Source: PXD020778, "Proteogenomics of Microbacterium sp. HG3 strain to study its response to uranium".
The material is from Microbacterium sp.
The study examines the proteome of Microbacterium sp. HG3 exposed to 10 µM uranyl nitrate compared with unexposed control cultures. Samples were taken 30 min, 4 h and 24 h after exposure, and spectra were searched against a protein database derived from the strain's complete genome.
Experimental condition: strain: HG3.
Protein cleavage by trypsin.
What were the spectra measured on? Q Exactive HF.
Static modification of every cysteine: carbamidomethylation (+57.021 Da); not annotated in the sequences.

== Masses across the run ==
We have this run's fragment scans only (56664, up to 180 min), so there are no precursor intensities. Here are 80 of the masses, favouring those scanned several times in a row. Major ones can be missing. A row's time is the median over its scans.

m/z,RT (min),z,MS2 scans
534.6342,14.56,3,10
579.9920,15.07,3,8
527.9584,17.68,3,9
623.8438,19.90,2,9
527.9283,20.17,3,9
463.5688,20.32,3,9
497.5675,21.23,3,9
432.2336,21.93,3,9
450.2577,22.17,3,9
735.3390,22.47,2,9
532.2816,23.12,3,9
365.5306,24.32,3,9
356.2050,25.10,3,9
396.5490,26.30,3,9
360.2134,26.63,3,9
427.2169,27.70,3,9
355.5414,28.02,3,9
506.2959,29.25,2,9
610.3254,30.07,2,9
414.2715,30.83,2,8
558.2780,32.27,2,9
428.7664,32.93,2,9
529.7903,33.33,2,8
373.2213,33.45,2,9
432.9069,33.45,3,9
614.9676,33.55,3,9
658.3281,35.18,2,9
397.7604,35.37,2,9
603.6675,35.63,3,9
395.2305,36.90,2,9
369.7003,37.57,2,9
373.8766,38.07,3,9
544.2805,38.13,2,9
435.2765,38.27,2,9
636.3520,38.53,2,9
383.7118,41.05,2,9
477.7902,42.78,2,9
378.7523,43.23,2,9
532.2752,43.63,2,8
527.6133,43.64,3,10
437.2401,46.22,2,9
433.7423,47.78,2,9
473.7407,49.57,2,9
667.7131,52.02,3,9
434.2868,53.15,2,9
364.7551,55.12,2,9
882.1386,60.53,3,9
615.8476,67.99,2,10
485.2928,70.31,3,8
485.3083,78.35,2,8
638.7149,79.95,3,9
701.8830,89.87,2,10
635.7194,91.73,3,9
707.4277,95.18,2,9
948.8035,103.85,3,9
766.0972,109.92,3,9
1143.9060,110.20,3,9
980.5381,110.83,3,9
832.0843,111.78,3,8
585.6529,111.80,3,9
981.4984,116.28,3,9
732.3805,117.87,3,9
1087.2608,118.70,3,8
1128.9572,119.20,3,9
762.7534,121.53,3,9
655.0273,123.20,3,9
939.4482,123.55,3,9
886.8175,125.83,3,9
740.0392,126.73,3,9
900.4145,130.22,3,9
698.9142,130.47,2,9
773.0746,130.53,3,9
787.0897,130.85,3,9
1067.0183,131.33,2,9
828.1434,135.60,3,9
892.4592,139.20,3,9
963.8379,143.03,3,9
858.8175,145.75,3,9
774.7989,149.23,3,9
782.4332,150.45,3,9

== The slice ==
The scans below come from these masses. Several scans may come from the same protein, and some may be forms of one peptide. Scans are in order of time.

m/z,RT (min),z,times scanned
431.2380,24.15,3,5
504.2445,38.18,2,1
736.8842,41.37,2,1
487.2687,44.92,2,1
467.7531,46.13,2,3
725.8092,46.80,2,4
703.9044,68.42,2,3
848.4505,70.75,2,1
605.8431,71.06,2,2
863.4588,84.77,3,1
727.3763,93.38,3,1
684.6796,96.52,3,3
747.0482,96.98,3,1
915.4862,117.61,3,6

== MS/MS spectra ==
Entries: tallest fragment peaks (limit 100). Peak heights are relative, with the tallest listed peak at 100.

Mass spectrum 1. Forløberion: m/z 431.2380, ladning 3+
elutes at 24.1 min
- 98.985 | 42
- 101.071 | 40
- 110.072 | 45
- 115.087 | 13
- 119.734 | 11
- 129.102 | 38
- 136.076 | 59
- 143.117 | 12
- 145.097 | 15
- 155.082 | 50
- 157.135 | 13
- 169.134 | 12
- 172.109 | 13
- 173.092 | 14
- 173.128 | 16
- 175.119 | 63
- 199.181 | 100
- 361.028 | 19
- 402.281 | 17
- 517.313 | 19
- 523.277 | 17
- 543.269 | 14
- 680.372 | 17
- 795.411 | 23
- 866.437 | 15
Assignments:
mz,ion
175.119,y1 +R
402.281,y3 +VK
517.313,y4 +D
680.372,y5 +Y
795.411,y6 +D
866.437,y7 +A
199.181,a2
101.071,imm Q
136.076,imm Y
Rank 1: LIQAADYDVKR, 99%
From: ATP-dependent Clp protease ATP-binding subunit ClpX (clpX, A0ACD4B9Y7, Microbacterium maritypicum)

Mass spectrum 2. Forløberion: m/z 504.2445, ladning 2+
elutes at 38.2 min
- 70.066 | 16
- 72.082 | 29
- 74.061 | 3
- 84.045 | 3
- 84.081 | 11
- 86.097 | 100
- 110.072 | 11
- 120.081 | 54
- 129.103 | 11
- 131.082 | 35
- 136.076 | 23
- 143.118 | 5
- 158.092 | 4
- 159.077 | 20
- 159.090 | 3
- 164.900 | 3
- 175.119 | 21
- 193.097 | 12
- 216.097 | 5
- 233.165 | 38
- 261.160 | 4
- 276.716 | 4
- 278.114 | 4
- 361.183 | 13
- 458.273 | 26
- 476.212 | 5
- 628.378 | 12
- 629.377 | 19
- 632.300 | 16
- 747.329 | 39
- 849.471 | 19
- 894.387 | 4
Assignments:
mz,ion
175.119,y1 +R
361.183,y3 +GE
476.212,y4 +D
632.300,y6 +GV
747.329,y7 +D
261.160,b2 +LF
158.092,y1-NH3
233.165,a2
72.082,imm V
84.045,imm E-H2O
86.097,imm L/I
120.081,imm F
Rank 1: LFDGVDGER, 99%

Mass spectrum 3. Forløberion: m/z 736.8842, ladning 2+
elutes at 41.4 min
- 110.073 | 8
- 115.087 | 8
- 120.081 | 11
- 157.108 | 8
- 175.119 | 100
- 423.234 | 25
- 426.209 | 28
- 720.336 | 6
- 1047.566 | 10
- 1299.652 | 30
Assignments:
mz,ion
175.119,y1 +R
1047.566,y10
426.209,b4
157.108,y1-H2O
1299.652,y13-NH3
120.081,imm F
Rank 1: RPGDQAGAFAIVDR, 60%
From: UDP-glucose 4-epimerase (galE, A0AAD3X5L1, Microbacterium maritypicum), if the peptide is right

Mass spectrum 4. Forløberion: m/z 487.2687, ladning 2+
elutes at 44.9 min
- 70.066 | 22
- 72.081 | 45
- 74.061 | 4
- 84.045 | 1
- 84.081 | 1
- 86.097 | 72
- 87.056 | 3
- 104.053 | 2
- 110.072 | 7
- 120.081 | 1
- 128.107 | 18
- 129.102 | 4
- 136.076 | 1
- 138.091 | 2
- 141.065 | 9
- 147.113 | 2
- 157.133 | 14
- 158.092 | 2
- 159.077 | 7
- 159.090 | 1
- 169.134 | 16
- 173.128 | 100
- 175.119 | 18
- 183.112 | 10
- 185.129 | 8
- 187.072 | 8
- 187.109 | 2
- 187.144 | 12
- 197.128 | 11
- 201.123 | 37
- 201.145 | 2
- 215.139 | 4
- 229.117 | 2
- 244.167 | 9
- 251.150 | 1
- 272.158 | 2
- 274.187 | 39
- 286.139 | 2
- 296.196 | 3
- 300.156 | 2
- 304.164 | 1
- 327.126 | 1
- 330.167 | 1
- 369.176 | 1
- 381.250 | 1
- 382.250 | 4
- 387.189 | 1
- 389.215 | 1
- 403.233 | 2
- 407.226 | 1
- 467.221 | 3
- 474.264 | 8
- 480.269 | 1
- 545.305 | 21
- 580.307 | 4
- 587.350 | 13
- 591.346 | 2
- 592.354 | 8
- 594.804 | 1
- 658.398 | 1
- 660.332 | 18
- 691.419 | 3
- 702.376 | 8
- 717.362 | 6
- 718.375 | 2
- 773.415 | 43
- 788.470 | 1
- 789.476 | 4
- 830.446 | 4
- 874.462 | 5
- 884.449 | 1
Assignments:
mz,ion
175.119,y1 +R
304.164,y2 +E
403.233,y3 +V
474.264,y4 +A
587.350,y5 +L
702.376,y6 +D
773.415,y7 +A
201.123,b2 +SI
272.158,b3 +A
387.189,b4 +D
158.092,y1-NH3
183.112,b2-H2O
369.176,b4-H2O
173.128,a2
244.167,a3
157.133,IA-CO internal
159.077,AD-CO internal
185.129,IA internal
187.072,AD internal
229.117,DL internal
300.156,IAD internal
72.081,imm V
84.045,imm E-H2O
86.097,imm L/I
Rank 1: SIADLAVER, 98%
From: ATP-dependent Clp protease ATP-binding subunit ClpX (clpX, A0ACD4B9Y7, Microbacterium maritypicum)

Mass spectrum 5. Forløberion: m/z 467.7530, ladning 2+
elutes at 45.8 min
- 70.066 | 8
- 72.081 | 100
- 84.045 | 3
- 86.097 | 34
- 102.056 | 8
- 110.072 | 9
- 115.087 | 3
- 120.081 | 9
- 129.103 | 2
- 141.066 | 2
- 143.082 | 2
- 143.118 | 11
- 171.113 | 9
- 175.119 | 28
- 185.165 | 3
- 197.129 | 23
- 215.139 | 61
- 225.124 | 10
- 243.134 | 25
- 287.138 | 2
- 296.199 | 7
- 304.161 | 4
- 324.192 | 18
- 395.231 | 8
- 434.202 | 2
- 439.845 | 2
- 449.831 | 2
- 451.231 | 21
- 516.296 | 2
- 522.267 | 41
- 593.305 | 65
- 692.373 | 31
Assignments:
mz,ion
175.119,y1 +R
304.161,y2 +E
451.231,y3 +F
522.267,y4 +A
593.305,y5 +A
692.373,y6 +V
243.134,b2 +EL
287.138,y2-NH3
434.202,y3-NH3
225.124,b2-H2O
324.192,b3-H2O
395.231,b4-H2O
102.056,a1
215.139,a2
115.087,AA-CO internal
143.082,AA internal
143.118,VA-CO internal
171.113,VA internal
72.081,imm V
84.045,imm E-H2O
86.097,imm L/I
120.081,imm F
Rank 1: ELVAAFER, 99%
From: UDP-glucose 4-epimerase (galE, A0AAD3X5L1, Microbacterium maritypicum)

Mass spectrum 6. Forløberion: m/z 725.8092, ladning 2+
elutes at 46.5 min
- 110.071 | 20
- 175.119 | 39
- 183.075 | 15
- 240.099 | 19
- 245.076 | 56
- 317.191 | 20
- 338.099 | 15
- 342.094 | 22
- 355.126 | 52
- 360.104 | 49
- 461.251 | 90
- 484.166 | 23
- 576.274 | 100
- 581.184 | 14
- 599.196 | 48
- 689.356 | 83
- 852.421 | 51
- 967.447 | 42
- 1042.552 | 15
Assignments:
mz,ion
175.119,y1 +R
317.191,y3 +AA
461.251,y5 +GS
576.274,y6 +D
689.356,y7 +I
852.421,y8 +Y
967.447,y9 +D
240.099,b2 +(pyro)-QQ
355.126,b3 +D
484.166,b4 +E
599.196,b5 +D
338.099,b3-NH3
581.184,b5-H2O
245.076,DE internal
342.094,DED-H2O internal
360.104,DED internal
Rank 1: (pyro)-QQDEDYIDGSAAR, 99%

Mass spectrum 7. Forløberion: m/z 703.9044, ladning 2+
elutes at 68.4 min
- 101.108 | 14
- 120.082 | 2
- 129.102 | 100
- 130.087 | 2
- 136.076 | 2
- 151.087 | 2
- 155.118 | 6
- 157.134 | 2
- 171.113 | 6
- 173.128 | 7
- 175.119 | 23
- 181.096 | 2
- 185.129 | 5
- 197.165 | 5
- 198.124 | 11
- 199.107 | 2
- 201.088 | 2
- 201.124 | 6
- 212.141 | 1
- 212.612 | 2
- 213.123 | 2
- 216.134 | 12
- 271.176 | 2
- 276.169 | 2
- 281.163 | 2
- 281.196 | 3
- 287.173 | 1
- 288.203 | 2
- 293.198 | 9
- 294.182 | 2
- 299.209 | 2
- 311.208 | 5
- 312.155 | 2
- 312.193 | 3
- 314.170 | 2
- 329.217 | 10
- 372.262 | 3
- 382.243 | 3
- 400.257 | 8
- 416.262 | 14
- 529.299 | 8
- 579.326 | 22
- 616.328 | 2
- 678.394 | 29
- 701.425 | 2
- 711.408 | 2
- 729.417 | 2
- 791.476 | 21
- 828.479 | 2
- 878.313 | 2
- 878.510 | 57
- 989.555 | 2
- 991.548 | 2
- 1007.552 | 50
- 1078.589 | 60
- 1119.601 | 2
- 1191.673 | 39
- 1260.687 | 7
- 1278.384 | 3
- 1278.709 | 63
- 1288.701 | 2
Assignments:
mz,ion
175.119,y1 +R
288.203,y2 +L
416.262,y4 +GA
579.326,y5 +Y
678.394,y6 +V
791.476,y7 +I
878.510,y8 +S
1007.552,y9 +E
1078.589,y10 +A
1191.673,y11 +L
1278.709,y12 +S
216.134,b2 +KS
329.217,b3 +L
400.257,b4 +A
529.299,b5 +E
616.328,b6 +S
729.417,b7 +I
828.479,b8 +V
991.548,b9 +Y
1119.601,b11 +GA
271.176,y2-NH3
1260.687,y12-H2O
198.124,b2-H2O
199.107,b2-NH3
311.208,b3-H2O
312.193,b3-NH3
382.243,b4-H2O
711.408,b7-H2O
101.108,a1
372.262,a4
157.134,LA-CO internal
173.128,SL-CO internal
185.129,LA internal
201.088,AE internal
201.124,SL internal
314.170,LAE internal
136.076,imm Y
Rank 1: KSLAESIVYGALR, 50%; alternatively KSIAESIVYGALR, 50%
Leucine and isoleucine cannot be told apart here.
From: 30S ribosomal protein S7 (rpsG, A0ACD4B4C4, Microbacterium maritypicum)

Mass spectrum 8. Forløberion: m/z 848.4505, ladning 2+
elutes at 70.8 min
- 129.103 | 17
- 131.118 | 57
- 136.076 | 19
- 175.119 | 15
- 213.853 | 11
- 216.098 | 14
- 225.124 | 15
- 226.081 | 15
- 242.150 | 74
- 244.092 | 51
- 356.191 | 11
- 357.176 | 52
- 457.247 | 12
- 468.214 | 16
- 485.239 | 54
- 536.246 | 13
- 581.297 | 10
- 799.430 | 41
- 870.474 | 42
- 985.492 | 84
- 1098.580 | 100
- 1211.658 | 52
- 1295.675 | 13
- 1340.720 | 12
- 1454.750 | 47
Assignments:
mz,ion
799.430,y9
870.474,y10 +A
985.492,y11 +D
1098.580,y12 +L
1211.658,y13 +I
1340.720,y14 +E
1454.750,y15 +N
242.150,b2 +LQ
356.191,b3 +N
485.239,b4 +E
129.103,y1-H2O
225.124,b2-NH3
468.214,b4-NH3
581.297,b5-NH3
216.098,NE-CO internal
226.081,NE-H2O internal
244.092,NE internal
357.176,NEI internal
Rank 1: LQNEILDASN(-nh3)GLGAAVK, 35%
From: 30S ribosomal protein S7 (rpsG, A0ACD4B4C4, Microbacterium maritypicum), if the peptide is right

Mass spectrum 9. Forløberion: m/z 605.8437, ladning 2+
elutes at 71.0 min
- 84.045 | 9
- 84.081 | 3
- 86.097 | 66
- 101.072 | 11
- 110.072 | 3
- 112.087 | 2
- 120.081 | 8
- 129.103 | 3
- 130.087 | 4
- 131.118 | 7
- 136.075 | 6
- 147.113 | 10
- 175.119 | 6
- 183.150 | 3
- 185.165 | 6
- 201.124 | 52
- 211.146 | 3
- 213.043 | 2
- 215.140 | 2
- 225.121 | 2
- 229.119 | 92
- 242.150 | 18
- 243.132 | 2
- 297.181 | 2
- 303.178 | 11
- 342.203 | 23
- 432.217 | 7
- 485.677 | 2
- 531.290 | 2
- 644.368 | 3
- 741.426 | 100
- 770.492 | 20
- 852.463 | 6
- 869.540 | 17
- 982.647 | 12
Assignments:
mz,ion
175.119,y1 +R
303.178,y2 +Q
432.217,y3 +E
531.290,y4 +V
644.368,y5 +L
741.426,y6 +P
229.119,b2 +DL
342.203,b3 +L
852.463,y7-NH3
201.124,a2
183.150,PL-CO internal
211.146,PL internal
242.150,LQ internal
84.045,imm E-H2O
86.097,imm L/I
101.072,imm Q
112.087,imm R-NH3
Rank 1: DLLQPLVEQR, 99%
From: Amino-acid N-acetyltransferase (NMQ05_15685, A0ACD4B4W9, Microbacterium maritypicum)

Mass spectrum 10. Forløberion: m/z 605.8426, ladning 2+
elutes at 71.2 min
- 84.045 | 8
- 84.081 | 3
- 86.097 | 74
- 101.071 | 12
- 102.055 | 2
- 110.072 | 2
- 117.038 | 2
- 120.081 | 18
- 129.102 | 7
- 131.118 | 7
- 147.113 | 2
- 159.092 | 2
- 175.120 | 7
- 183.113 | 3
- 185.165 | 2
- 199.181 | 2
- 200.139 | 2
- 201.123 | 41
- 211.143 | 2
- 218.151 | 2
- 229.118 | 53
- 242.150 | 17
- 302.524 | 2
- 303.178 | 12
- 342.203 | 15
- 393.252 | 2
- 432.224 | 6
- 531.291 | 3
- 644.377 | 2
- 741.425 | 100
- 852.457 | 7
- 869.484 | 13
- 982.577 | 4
The same precursor as scan 9 and at about the same time. The peaks in common include scan 9's b2, b3, y1, y2, y3, y4, y5 and y6.
Assignments:
mz,ion
175.120,y1 +R
303.178,y2 +Q
432.224,y3 +E
531.291,y4 +V
644.377,y5 +L
741.425,y6 +P
869.484,y7 +Q
982.577,y8 +L
229.118,b2 +DL
342.203,b3 +L
852.457,y7-NH3
201.123,a2
211.143,PL internal
242.150,LQ internal
84.045,imm E-H2O
86.097,imm L/I
101.071,imm Q
102.055,imm E
Rank 1: DLLQPLVEQR, 99%
From: Amino-acid N-acetyltransferase (NMQ05_15685, A0ACD4B4W9, Microbacterium maritypicum)

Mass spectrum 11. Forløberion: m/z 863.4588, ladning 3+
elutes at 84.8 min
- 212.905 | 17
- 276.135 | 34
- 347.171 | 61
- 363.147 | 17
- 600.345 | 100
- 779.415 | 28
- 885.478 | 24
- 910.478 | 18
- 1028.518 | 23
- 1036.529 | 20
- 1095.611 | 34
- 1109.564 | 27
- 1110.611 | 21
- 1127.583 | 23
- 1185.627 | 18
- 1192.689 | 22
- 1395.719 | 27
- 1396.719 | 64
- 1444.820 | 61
Assignments: no ion series assigned
Rank 1: no reliable match
Several fragments fit a peptide of similar m/z: GEDRLTVAWVGPNPPLAVDPTGAVR (3+), giving y6 600.345, y9 885.478, b9 1028.518, y11 1095.611, b10 1127.583

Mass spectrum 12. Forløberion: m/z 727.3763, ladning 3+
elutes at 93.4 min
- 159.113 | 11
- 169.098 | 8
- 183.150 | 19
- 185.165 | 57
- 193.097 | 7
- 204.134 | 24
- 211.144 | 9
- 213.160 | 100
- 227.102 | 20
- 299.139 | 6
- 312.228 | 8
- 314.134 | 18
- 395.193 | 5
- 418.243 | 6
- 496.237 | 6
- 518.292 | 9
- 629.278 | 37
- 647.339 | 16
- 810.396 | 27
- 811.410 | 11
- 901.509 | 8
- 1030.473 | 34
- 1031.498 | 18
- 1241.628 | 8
Assignments:
mz,ion
204.134,y2 +GK
518.292,y5 +TNV
647.339,y6 +E
810.396,y7 +Y
1030.473,y9 +GY
213.160,b2 +IV
312.228,b3 +V
185.165,a2
183.150,PL-CO internal
211.144,PL internal
227.102,PE internal
314.134,PES internal
629.278,PESVTD internal
Rank 1: IVVPESVTDPLGYYETNVGK, 90%

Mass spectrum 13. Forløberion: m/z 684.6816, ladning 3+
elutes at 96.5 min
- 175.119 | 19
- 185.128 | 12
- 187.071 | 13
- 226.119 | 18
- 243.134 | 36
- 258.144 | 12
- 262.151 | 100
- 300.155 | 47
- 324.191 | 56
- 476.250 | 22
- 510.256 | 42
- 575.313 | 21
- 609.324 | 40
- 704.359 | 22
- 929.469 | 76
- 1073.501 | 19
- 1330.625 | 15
Assignments:
mz,ion
175.119,y1 +R
262.151,y2 +S
476.250,y4 +VD
575.313,y5 +V
704.359,y6 +E
929.469,y8 +PQ
1330.625,y13
324.191,b3 +(pyro)-QVL
510.256,b5 +EG
609.324,b6 +V
185.128,IA internal
187.071,EG internal
226.119,PQ internal
243.134,LE internal
300.155,LEG internal
Rank 1: (pyro)-QVLEGVIAGEGSPQEVVDSR, 99%

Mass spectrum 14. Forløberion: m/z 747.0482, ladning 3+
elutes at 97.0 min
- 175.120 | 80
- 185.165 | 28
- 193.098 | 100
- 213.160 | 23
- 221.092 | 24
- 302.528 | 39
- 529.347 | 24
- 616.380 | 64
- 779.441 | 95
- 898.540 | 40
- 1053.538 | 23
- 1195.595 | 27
Assignments:
mz,ion
175.120,y1 +R
529.347,y4 +QLL
616.380,y5 +S
779.441,y6 +Y
1195.595,y10
221.092,b2 +GY
193.098,a2
Rank 1: GYTPIGEQVVDSDVYSQLLR, 90%
From: Amino-acid N-acetyltransferase (NMQ05_15685, A0ACD4B4W9, Microbacterium maritypicum)

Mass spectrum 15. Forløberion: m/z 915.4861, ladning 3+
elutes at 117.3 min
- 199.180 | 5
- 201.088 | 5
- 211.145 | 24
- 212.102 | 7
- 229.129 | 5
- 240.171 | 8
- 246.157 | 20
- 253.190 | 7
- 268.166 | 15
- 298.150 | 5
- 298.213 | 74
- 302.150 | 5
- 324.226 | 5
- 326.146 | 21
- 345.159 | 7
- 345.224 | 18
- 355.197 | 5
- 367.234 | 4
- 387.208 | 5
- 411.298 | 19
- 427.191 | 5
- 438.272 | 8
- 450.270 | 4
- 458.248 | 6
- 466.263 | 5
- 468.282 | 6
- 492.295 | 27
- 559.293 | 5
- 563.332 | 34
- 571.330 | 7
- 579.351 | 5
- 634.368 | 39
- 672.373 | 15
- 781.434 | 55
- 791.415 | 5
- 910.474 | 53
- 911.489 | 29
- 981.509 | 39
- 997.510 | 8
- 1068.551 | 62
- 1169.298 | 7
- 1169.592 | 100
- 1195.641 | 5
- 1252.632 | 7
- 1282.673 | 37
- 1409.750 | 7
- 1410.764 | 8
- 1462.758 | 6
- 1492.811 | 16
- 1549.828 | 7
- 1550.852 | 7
Assignments:
mz,ion
246.157,y2 +AR
345.224,y3 +V
492.295,y4 +F
563.332,y5 +A
634.368,y6 +A
781.434,y7 +F
910.474,y8 +E
981.509,y9 +A
1068.551,y10 +S
1169.592,y11 +T
1282.673,y12 +I
1492.811,y14 +PI
1549.828,y15 +G
298.213,b3 +AII
411.298,b4 +L
571.330,b5 +C
672.373,b6 +T
997.510,b9 +PNN
1252.632,b12 +PTG
1462.758,b14 +PI
229.129,y2-NH3
201.088,AE internal
211.145,PI internal
212.102,PN internal
268.166,GPI internal
324.226,PII internal
326.146,PNN internal
387.208,ILC internal
427.191,TPNN internal
466.263,PTGPI internal
579.351,PTGPII internal
Rank 1: AIILCTPNNPTGPIITSAEFAAFVAR, 99%

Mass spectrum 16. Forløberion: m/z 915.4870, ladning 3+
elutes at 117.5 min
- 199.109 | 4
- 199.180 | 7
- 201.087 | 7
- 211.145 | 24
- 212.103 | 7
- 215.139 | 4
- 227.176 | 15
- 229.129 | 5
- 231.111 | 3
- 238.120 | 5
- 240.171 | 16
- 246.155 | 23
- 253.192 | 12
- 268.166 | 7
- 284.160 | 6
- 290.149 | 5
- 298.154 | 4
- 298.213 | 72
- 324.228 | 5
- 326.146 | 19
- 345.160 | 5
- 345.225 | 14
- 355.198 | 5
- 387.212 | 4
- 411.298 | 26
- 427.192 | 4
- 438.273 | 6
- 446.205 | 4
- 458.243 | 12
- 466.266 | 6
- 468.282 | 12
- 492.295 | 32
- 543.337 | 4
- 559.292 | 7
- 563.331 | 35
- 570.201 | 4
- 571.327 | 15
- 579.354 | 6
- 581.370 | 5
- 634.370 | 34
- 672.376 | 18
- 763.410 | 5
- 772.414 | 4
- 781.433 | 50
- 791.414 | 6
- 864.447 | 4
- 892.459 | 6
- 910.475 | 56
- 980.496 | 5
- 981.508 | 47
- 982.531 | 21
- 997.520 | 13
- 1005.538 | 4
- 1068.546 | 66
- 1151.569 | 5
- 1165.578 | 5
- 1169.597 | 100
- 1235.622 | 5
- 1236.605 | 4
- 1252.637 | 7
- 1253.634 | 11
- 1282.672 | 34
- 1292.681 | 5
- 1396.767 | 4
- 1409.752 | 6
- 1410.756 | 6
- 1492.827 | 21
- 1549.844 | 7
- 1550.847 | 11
The same precursor as scan 15 and at about the same time. Shared peaks include that scan's y7, y8, y9, y10, y11, y12, y14 and y15.
Assignments:
mz,ion
246.155,y2 +AR
345.225,y3 +V
492.295,y4 +F
563.331,y5 +A
634.370,y6 +A
781.433,y7 +F
910.475,y8 +E
981.508,y9 +A
1068.546,y10 +S
1169.597,y11 +T
1282.672,y12 +I
1492.827,y14 +PI
1549.844,y15 +G
298.213,b3 +AII
411.298,b4 +L
571.327,b5 +C
672.376,b6 +T
997.520,b9 +PNN
1252.637,b12 +PTG
229.129,y2-NH3
892.459,y8-H2O
1151.569,y11-H2O
980.496,b9-NH3
1235.622,b12-NH3
199.109,TP internal
199.180,II-CO internal
201.087,AE internal
211.145,PI internal
212.103,PN internal
215.139,IT internal
227.176,II internal
268.166,GPI internal
290.149,FAA internal
324.228,PII internal
326.146,PNN internal
427.192,TPNN internal
466.266,PTGPI internal
579.354,PTGPII internal
1550.847,y15 13C
Rank 1: AIILCTPNNPTGPIITSAEFAAFVAR, 99%

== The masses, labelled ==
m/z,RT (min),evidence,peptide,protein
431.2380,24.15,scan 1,LIQAADYDVKR,clpX
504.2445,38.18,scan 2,LFDGVDGER,-
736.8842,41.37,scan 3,RPGDQAGAFAIVDR (uncertain),"galE, if the peptide is right"
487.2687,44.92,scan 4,SIADLAVER,clpX
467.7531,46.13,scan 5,ELVAAFER,galE
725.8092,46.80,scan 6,(pyro)-QQDEDYIDGSAAR,-
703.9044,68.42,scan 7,KSLAESIVYGALR (I or L uncertain),rpsG
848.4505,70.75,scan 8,LQNEILDASN(-nh3)GLGAAVK (only a guess),"rpsG, if the peptide is right"
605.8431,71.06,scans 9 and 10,DLLQPLVEQR,Amino-acid N-acetyltransferase (A0ACD4B4W9)
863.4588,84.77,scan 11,not assigned,-
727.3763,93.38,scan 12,IVVPESVTDPLGYYETNVGK,-
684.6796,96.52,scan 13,(pyro)-QVLEGVIAGEGSPQEVVDSR,-
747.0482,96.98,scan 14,GYTPIGEQVVDSDVYSQLLR,Amino-acid N-acetyltransferase (A0ACD4B4W9)
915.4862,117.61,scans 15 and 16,AIILCTPNNPTGPIITSAEFAAFVAR,-

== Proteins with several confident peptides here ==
- Scans 1 and 4: 2 peptides of ATP-dependent Clp protease ATP-binding subunit ClpX (clpX, A0ACD4B9Y7, Microbacterium maritypicum). These scans cover residues 171-181 and 359-367 of its 422 residues.
- Scans 9, 10 and 14: 2 peptides of Amino-acid N-acetyltransferase (NMQ05_15685, A0ACD4B4W9, Microbacterium maritypicum). These scans cover residues 19-28 and 118-137 of its 166 residues.